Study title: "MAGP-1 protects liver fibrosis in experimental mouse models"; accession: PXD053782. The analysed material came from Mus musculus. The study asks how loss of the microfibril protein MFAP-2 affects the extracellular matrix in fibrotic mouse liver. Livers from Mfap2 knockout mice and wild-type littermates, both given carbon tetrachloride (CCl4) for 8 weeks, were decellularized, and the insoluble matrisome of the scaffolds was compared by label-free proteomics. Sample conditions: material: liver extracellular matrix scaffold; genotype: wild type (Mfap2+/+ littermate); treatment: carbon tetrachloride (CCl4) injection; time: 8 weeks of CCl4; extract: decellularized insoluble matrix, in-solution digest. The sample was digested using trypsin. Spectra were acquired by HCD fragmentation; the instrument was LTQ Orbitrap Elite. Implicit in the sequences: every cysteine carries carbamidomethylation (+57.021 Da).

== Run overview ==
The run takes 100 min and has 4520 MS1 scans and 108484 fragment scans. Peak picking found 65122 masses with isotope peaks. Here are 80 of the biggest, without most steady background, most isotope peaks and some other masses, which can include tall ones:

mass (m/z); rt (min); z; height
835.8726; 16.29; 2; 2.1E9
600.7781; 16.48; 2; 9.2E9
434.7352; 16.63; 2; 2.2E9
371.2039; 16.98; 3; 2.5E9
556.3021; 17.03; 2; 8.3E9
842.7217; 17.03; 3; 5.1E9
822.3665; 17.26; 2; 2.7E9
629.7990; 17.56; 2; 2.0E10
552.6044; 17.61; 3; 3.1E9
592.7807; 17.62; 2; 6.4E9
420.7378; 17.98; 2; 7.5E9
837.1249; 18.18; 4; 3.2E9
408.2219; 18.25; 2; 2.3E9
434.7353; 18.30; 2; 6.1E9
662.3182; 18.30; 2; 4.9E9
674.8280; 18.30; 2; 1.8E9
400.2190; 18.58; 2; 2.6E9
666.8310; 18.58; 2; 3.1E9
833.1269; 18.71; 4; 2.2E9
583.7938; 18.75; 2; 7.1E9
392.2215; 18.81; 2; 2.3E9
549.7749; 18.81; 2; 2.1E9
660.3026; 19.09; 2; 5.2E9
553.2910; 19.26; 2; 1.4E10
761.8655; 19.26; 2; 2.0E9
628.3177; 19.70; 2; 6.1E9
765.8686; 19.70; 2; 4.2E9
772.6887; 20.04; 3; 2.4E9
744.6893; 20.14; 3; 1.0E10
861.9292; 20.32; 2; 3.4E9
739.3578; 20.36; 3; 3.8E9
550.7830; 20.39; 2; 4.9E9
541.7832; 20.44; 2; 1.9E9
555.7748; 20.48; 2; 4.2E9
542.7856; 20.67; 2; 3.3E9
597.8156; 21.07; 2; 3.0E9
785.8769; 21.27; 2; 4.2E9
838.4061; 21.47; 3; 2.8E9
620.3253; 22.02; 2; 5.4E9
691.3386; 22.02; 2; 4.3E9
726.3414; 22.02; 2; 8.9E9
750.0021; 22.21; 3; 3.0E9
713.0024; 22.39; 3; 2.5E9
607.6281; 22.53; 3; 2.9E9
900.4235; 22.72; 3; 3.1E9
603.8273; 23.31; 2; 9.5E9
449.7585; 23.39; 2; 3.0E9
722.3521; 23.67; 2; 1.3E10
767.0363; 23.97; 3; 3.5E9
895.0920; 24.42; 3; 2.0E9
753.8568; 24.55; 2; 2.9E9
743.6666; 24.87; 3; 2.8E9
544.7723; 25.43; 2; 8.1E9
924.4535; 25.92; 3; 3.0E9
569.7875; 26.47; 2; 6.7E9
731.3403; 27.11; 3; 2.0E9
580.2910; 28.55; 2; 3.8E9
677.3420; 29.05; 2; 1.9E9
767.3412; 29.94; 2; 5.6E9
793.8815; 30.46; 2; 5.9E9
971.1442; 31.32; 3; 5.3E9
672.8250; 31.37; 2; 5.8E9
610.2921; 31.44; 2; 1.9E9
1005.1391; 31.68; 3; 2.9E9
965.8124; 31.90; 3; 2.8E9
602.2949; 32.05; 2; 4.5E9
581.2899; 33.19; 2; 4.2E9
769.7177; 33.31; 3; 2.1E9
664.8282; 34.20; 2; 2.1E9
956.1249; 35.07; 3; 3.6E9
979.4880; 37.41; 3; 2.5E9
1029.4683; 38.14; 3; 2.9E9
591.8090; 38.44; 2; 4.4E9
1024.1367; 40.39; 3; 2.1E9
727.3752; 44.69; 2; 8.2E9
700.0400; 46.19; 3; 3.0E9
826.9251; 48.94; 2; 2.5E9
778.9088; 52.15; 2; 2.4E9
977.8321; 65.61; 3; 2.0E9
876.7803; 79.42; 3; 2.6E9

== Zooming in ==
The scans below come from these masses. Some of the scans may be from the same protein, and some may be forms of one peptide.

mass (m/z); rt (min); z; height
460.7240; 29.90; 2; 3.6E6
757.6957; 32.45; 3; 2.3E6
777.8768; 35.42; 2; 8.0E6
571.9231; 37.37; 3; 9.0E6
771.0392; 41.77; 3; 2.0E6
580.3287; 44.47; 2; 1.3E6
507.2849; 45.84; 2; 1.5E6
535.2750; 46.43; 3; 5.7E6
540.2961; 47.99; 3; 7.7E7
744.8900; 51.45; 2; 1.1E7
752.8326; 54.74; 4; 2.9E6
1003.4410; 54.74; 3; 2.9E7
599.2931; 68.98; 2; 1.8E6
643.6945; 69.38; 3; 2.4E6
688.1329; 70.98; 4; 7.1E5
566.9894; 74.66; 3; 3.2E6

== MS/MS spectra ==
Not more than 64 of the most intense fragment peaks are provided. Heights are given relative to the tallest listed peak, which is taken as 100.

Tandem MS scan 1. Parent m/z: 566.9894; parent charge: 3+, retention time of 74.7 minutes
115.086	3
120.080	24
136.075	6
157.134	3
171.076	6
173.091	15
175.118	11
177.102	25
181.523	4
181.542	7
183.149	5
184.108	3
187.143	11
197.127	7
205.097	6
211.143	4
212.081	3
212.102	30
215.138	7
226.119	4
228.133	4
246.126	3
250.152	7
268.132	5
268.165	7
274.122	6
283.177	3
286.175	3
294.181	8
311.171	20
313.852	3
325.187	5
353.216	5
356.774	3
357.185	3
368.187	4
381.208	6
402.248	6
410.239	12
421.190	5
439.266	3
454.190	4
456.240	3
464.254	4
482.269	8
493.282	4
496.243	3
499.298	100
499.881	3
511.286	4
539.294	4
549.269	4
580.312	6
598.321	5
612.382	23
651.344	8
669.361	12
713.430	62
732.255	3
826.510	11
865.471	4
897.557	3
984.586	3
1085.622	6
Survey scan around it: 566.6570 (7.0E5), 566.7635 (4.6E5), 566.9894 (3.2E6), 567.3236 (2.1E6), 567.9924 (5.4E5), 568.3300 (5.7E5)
Best hit: GFPNVVTSAITLPNIR
Est. probability: 99%
Protein: Proteoglycan 4 (Prg4, Q9JM99)
Interpreted peaks:
175.118  y1
402.248  y3
499.298  y4
250.152  y4^2
612.382  y5
713.430  y6
826.510  y7
897.557  y8
984.586  y9
1085.622  y10
205.097  b2
482.269  y4-NH3
177.102  a2
183.149  int(LP-CO)
184.108  int(PN-CO)
187.143  int(IT-CO)
197.127  int(IT-H2O)
211.143  int(LP)
212.102  int(PN)
215.138  int(IT)
228.133  int(NI)
268.165  int(AIT-H2O)
286.175  int(AIT)
311.171  int(PNV)
325.187  int(LPN)
410.239  int(PNVV)
511.286  int(PNVVT)
598.321  int(PNVVTS)
120.080  imm F

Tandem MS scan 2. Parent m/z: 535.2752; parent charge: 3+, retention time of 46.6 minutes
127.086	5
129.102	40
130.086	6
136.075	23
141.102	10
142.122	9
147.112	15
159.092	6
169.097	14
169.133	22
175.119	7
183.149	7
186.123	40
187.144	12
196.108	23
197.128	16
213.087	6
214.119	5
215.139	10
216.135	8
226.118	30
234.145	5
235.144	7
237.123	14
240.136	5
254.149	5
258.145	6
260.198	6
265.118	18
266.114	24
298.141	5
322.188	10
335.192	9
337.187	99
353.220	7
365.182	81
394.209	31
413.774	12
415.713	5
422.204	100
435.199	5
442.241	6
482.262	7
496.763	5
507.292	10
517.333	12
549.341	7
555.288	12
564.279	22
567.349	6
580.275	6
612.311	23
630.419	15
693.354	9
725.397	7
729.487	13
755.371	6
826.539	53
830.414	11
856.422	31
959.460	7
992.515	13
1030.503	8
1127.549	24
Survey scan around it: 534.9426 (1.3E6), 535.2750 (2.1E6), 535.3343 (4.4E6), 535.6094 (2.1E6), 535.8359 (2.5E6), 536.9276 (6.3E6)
Best hit: ITYVPAEHLEEFR
Est. probability: 99%
Protein: Multiple PDZ domain protein (Mpdz, Q8VBX6)
Interpreted peaks:
175.119  y1
322.188  y2
226.118  y3^2
580.275  y4
693.354  y5
830.414  y6
415.713  y6^2
959.460  y7
1030.503  y8
1127.549  y9
564.279  y9^2
215.139  b2
197.128  b2-H2O
187.144  a2
136.075  imm Y

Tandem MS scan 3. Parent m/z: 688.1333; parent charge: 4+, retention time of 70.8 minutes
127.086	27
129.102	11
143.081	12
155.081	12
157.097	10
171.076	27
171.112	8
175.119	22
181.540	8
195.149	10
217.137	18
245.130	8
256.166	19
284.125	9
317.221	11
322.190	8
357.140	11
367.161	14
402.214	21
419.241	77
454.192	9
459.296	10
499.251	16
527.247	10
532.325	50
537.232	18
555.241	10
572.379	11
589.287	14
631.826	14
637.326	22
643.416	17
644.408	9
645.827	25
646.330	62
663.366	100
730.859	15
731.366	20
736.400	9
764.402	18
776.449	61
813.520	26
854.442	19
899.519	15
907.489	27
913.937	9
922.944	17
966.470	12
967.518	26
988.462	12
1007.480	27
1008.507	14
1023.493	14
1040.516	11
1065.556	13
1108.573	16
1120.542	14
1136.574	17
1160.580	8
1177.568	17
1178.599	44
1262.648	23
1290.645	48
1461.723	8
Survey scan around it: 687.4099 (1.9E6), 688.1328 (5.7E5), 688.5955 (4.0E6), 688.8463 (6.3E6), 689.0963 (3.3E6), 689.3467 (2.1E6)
Best hit: AGNLKPGDTIIEPTSGNTGIGLALAAAVK
Est. probability: 90%
Protein: Cystathionine beta-synthase (Cbs, Q91WT9)
Interpreted peaks:
317.221  y3
459.296  y5
572.379  y6
643.416  y7
813.520  y9
854.442  b9
967.518  b10
129.102  y1-H2O
663.366  y15-NH3^2

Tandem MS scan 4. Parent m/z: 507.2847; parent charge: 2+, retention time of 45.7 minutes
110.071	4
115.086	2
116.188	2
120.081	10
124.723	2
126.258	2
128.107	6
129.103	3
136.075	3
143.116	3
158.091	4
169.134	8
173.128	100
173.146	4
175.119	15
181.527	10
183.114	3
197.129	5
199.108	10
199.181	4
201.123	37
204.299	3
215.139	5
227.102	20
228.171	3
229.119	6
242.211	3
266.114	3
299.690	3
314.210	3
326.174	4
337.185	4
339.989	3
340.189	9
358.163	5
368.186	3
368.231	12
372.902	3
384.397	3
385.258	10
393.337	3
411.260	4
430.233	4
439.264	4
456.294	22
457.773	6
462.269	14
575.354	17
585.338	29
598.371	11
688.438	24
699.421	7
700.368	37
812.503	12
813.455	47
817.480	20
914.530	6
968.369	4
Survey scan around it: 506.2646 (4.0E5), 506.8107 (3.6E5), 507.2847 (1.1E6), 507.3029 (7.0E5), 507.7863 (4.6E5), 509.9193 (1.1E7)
Best hit: SILDEAPLR
Est. probability: 99%
Protein: Rab GTPase-binding effector protein 2 (Rabep2, Q91WG2)
Interpreted peaks:
175.119  y1
385.258  y3
456.294  y4
585.338  y5
700.368  y6
813.455  y7
201.123  b2
314.210  b3
158.091  y1-NH3
368.231  y3-NH3
439.264  y4-NH3
183.114  b2-H2O
173.128  a2
229.119  int(LD)
358.163  int(LDE)

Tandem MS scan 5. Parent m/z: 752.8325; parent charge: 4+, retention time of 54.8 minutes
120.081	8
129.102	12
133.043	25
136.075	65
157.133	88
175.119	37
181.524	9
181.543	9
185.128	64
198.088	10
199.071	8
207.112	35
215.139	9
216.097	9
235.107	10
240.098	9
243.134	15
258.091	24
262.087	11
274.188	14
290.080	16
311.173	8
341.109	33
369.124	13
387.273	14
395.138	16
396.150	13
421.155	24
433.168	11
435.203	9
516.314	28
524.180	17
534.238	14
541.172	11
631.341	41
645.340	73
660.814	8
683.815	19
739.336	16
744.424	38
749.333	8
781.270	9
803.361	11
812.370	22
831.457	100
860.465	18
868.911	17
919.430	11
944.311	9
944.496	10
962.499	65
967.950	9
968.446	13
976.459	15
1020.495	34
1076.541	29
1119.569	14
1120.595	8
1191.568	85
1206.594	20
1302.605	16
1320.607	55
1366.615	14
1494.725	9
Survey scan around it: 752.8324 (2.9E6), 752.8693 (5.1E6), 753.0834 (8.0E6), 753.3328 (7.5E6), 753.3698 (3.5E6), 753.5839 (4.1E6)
Best hit: AYCEPCYINTLEQCSVCSKPIMER
Est. probability: 99%
Protein: Lipoma-preferred partner homolog (Lpp, Q8BFW7)
Interpreted peaks:
175.119  y1
435.203  y3
645.340  y5
860.465  y7
1020.495  y8
1119.569  y9
1206.594  y10
1366.615  y11
683.815  y11^2
812.370  y13^2
868.911  y14^2
919.430  y15^2
976.459  y16^2
235.107  b2
395.138  b3
524.180  b4
781.270  b6
739.336  y12-NH3^2
803.361  y13-H2O^2
967.950  y16-NH3^2
207.112  a2
421.155  int(PCY)
534.238  int(PCYI)
749.333  int(PCYINT)
133.043  imm C(cam)
136.075  imm Y
968.446  y16-NH3^2+i
Likely also present: ALENNMSLDEIVR [z=2] - b2 185.128, y2 274.188, y3 387.273, y4 516.314, y5 631.341, y6 744.424, y7 831.457, y8 962.499, y9 1076.541

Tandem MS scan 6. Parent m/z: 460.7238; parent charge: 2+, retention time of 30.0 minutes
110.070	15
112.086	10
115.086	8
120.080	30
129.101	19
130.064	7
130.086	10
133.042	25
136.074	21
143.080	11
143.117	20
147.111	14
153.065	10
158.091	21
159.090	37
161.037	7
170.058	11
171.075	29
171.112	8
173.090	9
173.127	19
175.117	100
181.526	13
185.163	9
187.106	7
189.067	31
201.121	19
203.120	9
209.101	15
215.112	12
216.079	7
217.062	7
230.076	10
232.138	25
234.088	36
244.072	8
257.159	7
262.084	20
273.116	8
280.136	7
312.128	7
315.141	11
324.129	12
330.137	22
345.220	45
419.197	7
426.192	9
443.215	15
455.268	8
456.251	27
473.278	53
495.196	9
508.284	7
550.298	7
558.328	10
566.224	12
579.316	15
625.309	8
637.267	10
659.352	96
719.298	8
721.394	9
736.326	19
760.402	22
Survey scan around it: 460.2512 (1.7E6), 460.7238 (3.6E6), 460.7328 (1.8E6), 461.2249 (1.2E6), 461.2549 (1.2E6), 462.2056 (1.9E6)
Best hit: CTWQLGR
Est. probability: 99%
Protein: Cystathionine beta-synthase (Cbs, Q91WT9)
Interpreted peaks:
175.117  y1
232.138  y2
345.220  y3
473.278  y4
659.352  y5
760.402  y6
262.084  b2
158.091  y1-NH3
215.112  y2-NH3
455.268  y4-H2O
456.251  y4-NH3
244.072  b2-H2O
133.042  a1
234.088  a2
143.117  int(LG-CO)
171.112  int(LG)
315.141  int(WQ)
112.086  imm R-NH3
159.090  imm W

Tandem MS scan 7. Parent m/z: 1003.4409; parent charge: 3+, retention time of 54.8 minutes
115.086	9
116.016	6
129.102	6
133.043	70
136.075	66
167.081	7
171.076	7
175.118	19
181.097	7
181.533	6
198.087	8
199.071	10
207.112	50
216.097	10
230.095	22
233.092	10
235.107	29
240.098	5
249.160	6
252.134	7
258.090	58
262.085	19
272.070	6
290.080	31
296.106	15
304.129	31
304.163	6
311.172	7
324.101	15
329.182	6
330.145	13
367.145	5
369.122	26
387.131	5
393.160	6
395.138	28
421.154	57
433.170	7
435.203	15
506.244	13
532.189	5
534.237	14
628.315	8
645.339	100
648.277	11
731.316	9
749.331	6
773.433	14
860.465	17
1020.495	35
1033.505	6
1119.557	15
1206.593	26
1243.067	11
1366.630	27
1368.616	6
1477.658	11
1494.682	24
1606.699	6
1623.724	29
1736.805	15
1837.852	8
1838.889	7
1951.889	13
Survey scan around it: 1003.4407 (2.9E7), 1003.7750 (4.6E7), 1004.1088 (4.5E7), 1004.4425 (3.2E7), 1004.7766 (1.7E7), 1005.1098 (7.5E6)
Same neutral mass as scan 5, at another charge and at about the same time. The peaks in common include that scan's y1, y3, y5, y7, y8, y9, y10 and y11.
Best hit: AYCEPCYINTLEQCSVCSKPIMER
Est. probability: 99%
Protein: Lipoma-preferred partner homolog (Lpp, Q8BFW7)
Interpreted peaks:
175.118  y1
304.163  y2
435.203  y3
645.339  y5
773.433  y6
860.465  y7
1020.495  y8
1119.557  y9
1206.593  y10
1366.630  y11
1494.682  y12
1623.724  y13
1736.805  y14
1837.852  y15
1951.889  y16
1243.067  y20^2
235.107  b2
395.138  b3
628.315  y5-NH3
1477.658  y12-NH3
1606.699  y13-NH3
207.112  a2
367.145  a3
198.087  int(NT-H2O)
216.097  int(NT)
230.095  int(PC-CO)
258.090  int(PC)
262.085  int(CE-CO)
272.070  int(CE-H2O)
290.080  int(CE)
296.106  int(YC-CO)
311.172  int(INT-H2O)
324.101  int(YC)
329.182  int(INT)
369.122  int(CEP-H2O)
387.131  int(CEP)
421.154  int(PCY)
534.237  int(PCYI)
648.277  int(PCYIN)
749.331  int(PCYINT)
133.043  imm C(cam)
136.075  imm Y

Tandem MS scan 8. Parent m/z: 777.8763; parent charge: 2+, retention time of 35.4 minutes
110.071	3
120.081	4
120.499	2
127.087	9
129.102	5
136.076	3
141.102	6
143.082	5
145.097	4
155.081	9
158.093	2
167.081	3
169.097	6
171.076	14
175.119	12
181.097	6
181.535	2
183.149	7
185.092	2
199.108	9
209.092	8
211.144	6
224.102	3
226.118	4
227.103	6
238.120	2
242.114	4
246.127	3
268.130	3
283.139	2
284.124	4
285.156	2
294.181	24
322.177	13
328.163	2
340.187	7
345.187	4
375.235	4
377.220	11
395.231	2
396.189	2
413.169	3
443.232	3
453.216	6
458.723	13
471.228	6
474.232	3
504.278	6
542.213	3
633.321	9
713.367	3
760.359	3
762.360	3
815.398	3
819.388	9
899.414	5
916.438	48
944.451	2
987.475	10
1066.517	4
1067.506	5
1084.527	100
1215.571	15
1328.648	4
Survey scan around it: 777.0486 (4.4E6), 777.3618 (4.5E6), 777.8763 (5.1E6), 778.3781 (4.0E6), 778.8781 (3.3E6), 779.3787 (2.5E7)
Best hit: EPIMPAPGQ[+0.9840]EETVR
Est. probability: 99%
Protein: Lipoma-preferred partner homolog (Lpp, Q8BFW7)
Interpreted peaks:
175.119  y1
375.235  y3
504.278  y4
633.321  y5
762.360  y6
819.388  y7
916.438  y8
458.723  y8^2
987.475  y9
1084.527  y10
1215.571  y11
1328.648  y12
227.103  b2
340.187  b3
471.228  b4
158.093  y1-NH3
899.414  y8-NH3
1066.517  y10-H2O
1067.506  y10-NH3
209.092  b2-H2O
322.177  b3-H2O
453.216  b4-H2O
199.108  a2
443.232  a4
127.087  int(PG-CO)
141.102  int(PA-CO)
155.081  int(PG)
169.097  int(PA)
183.149  int(PI-CO)
211.144  int(PI)
226.118  int(APG)
284.124  int(PGQ[+0.9840])
413.169  int(PGQ[+0.9840]E)
542.213  int(PGQ[+0.9840]EE)

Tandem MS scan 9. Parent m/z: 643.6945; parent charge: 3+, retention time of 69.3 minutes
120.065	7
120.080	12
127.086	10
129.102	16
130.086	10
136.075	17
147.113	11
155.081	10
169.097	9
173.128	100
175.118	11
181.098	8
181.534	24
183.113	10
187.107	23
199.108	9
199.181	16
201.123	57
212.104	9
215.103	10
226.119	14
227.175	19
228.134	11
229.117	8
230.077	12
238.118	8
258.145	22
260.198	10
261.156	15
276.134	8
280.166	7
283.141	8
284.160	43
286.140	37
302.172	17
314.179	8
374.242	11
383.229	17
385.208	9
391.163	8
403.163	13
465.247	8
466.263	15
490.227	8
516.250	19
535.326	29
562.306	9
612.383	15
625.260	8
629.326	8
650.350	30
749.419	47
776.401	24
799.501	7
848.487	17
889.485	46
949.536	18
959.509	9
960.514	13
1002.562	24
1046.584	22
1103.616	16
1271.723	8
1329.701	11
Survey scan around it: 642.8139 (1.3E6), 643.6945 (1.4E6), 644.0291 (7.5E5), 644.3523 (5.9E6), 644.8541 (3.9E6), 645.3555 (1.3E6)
Best hit: TVTVTVGPAGPTVVDFQLK
Est. probability: 99%
Protein: Carboxypeptidase N catalytic chain (Cpn1, Q9JJN5)
Interpreted peaks:
147.113  y1
260.198  y2
535.326  y4
650.350  y5
749.419  y6
848.487  y7
949.536  y8
1046.584  y9
1103.616  y10
201.123  b2
302.172  b3
129.102  y1-H2O
130.086  y1-NH3
466.263  y8-H2O^2
183.113  b2-H2O
284.160  b3-H2O
383.229  b4-H2O
173.128  a2
127.086  int(GP-CO)
155.081  int(GP)
169.097  int(PA)
181.098  int(PT-H2O)
187.107  int(VD-CO)
199.108  int(PT)
215.103  int(VD)
226.119  int(GPA)
258.145  int(TVG)
276.134  int(FQ)
283.141  int(GPAG)
391.163  int(DFQ)
490.227  int(VDFQ)
120.080  imm F
Likely also present: DGIILCELINK [z=2] - y2 261.156, b3 286.140, y3 374.242, y6 776.401, y7 889.485, y8 1002.562

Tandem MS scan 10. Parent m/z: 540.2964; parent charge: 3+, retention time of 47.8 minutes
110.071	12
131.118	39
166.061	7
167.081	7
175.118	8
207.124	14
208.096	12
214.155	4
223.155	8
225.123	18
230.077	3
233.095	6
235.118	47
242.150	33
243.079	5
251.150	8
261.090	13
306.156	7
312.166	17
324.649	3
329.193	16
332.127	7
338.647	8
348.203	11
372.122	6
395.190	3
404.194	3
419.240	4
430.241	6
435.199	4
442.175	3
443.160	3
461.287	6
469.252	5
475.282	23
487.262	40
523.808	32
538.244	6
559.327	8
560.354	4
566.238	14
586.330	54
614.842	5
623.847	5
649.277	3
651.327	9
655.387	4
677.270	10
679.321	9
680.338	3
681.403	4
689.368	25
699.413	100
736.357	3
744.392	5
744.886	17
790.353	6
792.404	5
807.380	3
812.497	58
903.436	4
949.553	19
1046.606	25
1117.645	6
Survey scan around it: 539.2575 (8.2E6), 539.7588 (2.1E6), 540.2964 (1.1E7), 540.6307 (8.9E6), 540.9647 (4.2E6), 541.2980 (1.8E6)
Best hit: LQMEAPHIIVGTPGR
Est. probability: 99%
Protein: Eukaryotic initiation factor 4A-I (Eif4a1, P60843)
Interpreted peaks:
175.118  y1
329.193  y3
430.241  y4
487.262  y5
586.330  y6
699.413  y7
812.497  y8
949.553  y9
475.282  y9^2
1046.606  y10
523.808  y10^2
1117.645  y11
559.327  y11^2
623.847  y12^2
689.368  y13^2
242.150  b2
807.380  b7
404.194  b7^2
312.166  y3-NH3
469.252  y5-H2O
681.403  y7-H2O
614.842  y12-H2O^2
744.392  y14-H2O^2
744.886  y14-NH3^2
225.123  b2-NH3
790.353  b7-NH3
395.190  b7-H2O^2
903.436  b8-NH3
214.155  a2
207.124  int(PH-CO)
223.155  int(HI-CO)
233.095  int(ME-CO)
235.118  int(PH)
243.079  int(ME-H2O)
251.150  int(HI)
261.090  int(ME)
306.156  int(APH)
332.127  int(MEA)
348.203  int(PHI)
419.240  int(APHI)
435.199  int(EAPH)
461.287  int(PHII)
560.354  int(PHIIV)
110.071  imm H

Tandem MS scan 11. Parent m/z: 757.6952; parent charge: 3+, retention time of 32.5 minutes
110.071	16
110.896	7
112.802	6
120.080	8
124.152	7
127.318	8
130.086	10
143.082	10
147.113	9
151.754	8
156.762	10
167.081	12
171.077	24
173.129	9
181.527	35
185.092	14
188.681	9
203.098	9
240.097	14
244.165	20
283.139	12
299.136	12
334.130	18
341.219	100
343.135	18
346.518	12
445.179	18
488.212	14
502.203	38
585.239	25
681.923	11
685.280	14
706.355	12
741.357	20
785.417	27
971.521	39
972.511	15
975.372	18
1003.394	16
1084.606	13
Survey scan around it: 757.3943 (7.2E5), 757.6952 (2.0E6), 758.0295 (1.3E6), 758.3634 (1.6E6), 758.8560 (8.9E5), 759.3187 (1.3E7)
Best hit: M[+15.9949]ET[-18.0106]THSFGNPSISVSTQQPPK
Est. probability: 15%
Also possible: M[+15.9949]ETT[-18.0106]HSFGNPSISVSTQQPPK - 15%; M[+15.9949]ETTHS[-18.0106]FGNPSISVSTQQPPK - 5%
Protein: Lipoma-preferred partner homolog (Lpp, Q8BFW7), if the peptide is right
Interpreted peaks (best match):
147.113  y1
244.165  y2
341.219  y3
785.417  y7
971.521  y9
1084.606  y10
343.135  b6^2
445.179  b8^2
1003.394  b9
502.203  b9^2
130.086  y1-NH3
334.130  b6-H2O^2
585.239  b11-H2O^2
167.081  int(T[-18.0106]T-H2O)
185.092  int(T[-18.0106]T)
299.136  int(NPS)
110.071  imm H
120.080  imm F

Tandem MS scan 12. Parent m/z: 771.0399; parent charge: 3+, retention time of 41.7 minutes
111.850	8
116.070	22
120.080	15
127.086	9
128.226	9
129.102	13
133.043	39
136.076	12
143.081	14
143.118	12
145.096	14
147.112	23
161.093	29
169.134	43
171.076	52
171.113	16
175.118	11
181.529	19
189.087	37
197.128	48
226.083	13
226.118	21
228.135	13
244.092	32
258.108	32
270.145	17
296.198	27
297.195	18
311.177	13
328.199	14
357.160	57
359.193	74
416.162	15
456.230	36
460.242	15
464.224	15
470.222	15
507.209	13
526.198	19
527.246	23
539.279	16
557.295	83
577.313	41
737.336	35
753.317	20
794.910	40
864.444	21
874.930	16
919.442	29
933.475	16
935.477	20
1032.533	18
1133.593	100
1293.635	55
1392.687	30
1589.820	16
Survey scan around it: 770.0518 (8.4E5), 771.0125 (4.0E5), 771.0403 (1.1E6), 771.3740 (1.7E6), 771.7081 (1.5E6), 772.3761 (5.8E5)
Best hit: STSSSLCPVVCPTAGHIPTPDK
Est. probability: 99%
Protein: Guanine nucleotide exchange factor for Rab-3A (Rab3il1, Q8VDV3)
Interpreted peaks:
147.112  y1
359.193  y3
460.242  y4
557.295  y5
864.444  y8
935.477  y9
1133.593  y11
1293.635  y12
1392.687  y13
794.910  y15^2
874.930  y16^2
189.087  b2
129.102  y1-H2O
539.279  y5-H2O
270.145  y5-H2O^2
171.076  b2-H2O
258.108  b3-H2O
161.093  a2
169.134  int(PV-CO)
197.128  int(PV)
296.198  int(PVV)
357.160  int(CPV)
456.230  int(CPVV)
464.224  int(PTAGH)
577.313  int(PTAGHI)
133.043  imm C(cam)

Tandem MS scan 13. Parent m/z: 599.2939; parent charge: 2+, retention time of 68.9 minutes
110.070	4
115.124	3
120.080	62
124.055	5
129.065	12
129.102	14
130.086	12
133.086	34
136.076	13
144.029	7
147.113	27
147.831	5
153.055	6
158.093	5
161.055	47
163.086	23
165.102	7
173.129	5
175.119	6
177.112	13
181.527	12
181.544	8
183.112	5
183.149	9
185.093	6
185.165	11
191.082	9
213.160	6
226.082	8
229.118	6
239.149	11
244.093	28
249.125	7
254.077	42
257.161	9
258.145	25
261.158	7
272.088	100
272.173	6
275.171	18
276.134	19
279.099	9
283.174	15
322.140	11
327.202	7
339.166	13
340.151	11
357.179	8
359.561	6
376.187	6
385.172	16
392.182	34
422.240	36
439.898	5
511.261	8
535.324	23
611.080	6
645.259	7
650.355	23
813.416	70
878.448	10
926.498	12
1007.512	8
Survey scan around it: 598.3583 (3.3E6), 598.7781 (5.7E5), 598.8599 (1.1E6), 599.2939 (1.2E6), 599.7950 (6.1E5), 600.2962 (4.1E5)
Best hit: [+27.9949]-DQIYDIFQK
Est. probability: 90%
Protein: Eukaryotic initiation factor 4A-I (Eif4a1, P60843)
Interpreted peaks:
147.113  y1
275.171  y2
422.240  y3
535.324  y4
650.355  y5
813.416  y6
926.498  y7
144.029  b1
272.088  b2
385.172  b3
129.102  y1-H2O
130.086  y1-NH3
257.161  y2-H2O
258.145  y2-NH3
254.077  b2-H2O
244.093  a2
357.179  a3
229.118  int(DI)
261.158  int(IF)
276.134  int(FQ)
279.099  int(YD)
376.187  int(DIF)
392.182  int(IYD)
120.080  imm F
136.076  imm Y

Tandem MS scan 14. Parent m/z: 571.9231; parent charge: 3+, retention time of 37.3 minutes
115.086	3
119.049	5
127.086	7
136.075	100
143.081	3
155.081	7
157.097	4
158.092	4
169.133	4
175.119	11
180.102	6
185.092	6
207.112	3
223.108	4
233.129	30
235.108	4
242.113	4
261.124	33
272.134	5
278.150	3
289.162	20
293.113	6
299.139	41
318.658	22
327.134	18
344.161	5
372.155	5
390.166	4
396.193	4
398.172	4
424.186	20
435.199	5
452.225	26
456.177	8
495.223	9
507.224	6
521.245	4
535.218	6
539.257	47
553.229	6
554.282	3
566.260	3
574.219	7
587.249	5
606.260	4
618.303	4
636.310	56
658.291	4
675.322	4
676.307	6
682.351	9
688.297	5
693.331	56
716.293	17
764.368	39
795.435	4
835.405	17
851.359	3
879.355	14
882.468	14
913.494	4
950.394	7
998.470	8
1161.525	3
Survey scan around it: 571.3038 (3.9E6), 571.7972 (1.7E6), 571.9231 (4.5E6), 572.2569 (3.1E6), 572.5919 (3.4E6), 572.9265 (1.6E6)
Best hit: YYEPYYAAGPSYGGR
Est. probability: 99%
Protein: Lipoma-preferred partner homolog (Lpp, Q8BFW7)
Interpreted peaks:
175.119  y1
289.162  y3
452.225  y4
539.257  y5
636.310  y6
318.658  y6^2
693.331  y7
764.368  y8
835.405  y9
998.470  y10
1161.525  y11
327.134  b2
456.177  b3
553.229  b4
716.293  b5
879.355  b6
950.394  b7
158.092  y1-NH3
272.134  y3-NH3
435.199  y4-NH3
521.245  y5-H2O
261.124  y5-H2O^2
618.303  y6-H2O
675.322  y7-H2O
676.307  y7-NH3
535.218  b4-H2O
299.139  a2
688.297  a5
851.359  a6
115.086  int(AA-CO)
127.086  int(GP-CO)
143.081  int(AA)
155.081  int(GP)
157.097  int(PS-CO)
185.092  int(PS)
207.112  int(YA-CO)
235.108  int(YA)
242.113  int(GPS)
293.113  int(YE)
372.155  int(YEP-H2O)
390.166  int(YEP)
398.172  int(YYA)
424.186  int(PYY)
495.223  int(PYYA)
566.260  int(PYYAA)
136.075  imm Y

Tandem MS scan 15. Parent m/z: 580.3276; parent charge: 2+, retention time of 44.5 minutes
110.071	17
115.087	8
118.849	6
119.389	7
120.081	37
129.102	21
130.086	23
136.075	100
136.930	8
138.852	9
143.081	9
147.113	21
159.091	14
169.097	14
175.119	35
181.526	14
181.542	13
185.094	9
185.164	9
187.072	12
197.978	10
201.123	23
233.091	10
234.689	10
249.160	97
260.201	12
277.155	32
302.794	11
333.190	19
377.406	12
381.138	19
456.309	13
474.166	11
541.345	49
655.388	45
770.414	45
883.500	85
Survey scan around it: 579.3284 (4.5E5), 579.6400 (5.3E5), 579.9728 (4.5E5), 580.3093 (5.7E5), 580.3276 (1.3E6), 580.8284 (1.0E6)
Best hit: YLLDNPAVVR
Est. probability: 99%
Protein: Electron transfer flavoprotein beta subunit lysine methyltransferase (Etfbkmt, Q80ZM3)
Interpreted peaks:
175.119  y1
541.345  y5
655.388  y6
770.414  y7
883.500  y8
277.155  b2
249.160  a2
169.097  int(PA)
136.075  imm Y

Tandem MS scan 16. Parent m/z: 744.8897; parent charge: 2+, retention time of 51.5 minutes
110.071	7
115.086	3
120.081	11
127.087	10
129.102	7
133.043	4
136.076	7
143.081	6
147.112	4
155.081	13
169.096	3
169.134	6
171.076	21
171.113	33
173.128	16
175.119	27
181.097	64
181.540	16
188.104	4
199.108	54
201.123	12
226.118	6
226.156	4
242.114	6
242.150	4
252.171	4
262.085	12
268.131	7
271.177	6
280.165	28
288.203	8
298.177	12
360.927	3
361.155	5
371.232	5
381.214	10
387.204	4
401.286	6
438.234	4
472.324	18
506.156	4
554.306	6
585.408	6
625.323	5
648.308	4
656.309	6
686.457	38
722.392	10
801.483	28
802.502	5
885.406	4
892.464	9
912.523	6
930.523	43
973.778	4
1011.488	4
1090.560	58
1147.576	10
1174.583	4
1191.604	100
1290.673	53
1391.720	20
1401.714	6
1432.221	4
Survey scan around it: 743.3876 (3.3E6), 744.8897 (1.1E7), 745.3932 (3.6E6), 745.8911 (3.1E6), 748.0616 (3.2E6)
Best hit: PTVTCEDTIAILR
Est. probability: 99%
Protein: Cystathionine beta-synthase (Cbs, Q91WT9)
Interpreted peaks:
175.119  y1
288.203  y2
401.286  y3
472.324  y4
585.408  y5
686.457  y6
801.483  y7
930.523  y8
1090.560  y9
1191.604  y10
1290.673  y11
1391.720  y12
199.108  b2
298.177  b3
271.177  y2-NH3
912.523  y8-H2O
1174.583  y10-NH3
181.097  b2-H2O
280.165  b3-H2O
381.214  b4-H2O
171.113  a2
173.128  int(TV-CO)
201.123  int(TV)
262.085  int(TC)
361.155  int(VTC)
506.156  int(TCED)
133.043  imm C(cam)

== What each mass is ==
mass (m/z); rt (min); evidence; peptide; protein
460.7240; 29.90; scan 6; CTWQLGR; Cbs
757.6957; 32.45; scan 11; M[+15.9949]ET[-18.0106]THSFGNPSISVSTQQPPK (only a guess); Lpp, if the peptide is right
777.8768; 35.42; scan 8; EPIMPAPGQ[+0.9840]EETVR; Lpp
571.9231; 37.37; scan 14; YYEPYYAAGPSYGGR; Lpp
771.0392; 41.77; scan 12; STSSSLCPVVCPTAGHIPTPDK; Rab3il1
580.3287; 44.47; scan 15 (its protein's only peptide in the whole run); YLLDNPAVVR; Etfbkmt (rests on one peptide)
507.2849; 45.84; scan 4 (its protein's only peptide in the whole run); SILDEAPLR; Rabep2 (rests on one peptide)
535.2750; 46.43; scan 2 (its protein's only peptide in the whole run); ITYVPAEHLEEFR; Mpdz (rests on one peptide)
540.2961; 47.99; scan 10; LQMEAPHIIVGTPGR; Eif4a1
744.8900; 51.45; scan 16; PTVTCEDTIAILR; Cbs
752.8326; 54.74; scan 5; AYCEPCYINTLEQCSVCSKPIMER; Lpp
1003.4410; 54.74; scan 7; AYCEPCYINTLEQCSVCSKPIMER; Lpp
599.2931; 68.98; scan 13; [+27.9949]-DQIYDIFQK; Eif4a1
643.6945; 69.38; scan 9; TVTVTVGPAGPTVVDFQLK; Cpn1
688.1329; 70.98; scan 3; AGNLKPGDTIIEPTSGNTGIGLALAAAVK; Cbs
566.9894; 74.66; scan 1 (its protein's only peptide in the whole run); GFPNVVTSAITLPNIR; Prg4 (rests on one peptide)

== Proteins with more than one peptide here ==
- Scans 3, 6 and 16: 3 peptides of Cystathionine beta-synthase (Cbs, Q91WT9). These scans cover residues 49-55, 130-158 and 423-435 of its 561 residues.
- Scans 5, 7, 8 and 14: 3 peptides of Lipoma-preferred partner homolog (Lpp, Q8BFW7). These scans cover residues 297-311, 464-487 and 542-555 of its 613 residues. Scan 11 may belong here too.
- Scans 10 and 13: 2 peptides of Eukaryotic initiation factor 4A-I (Eif4a1, P60843). These scans cover residues 147-161 and 194-202 of its 406 residues.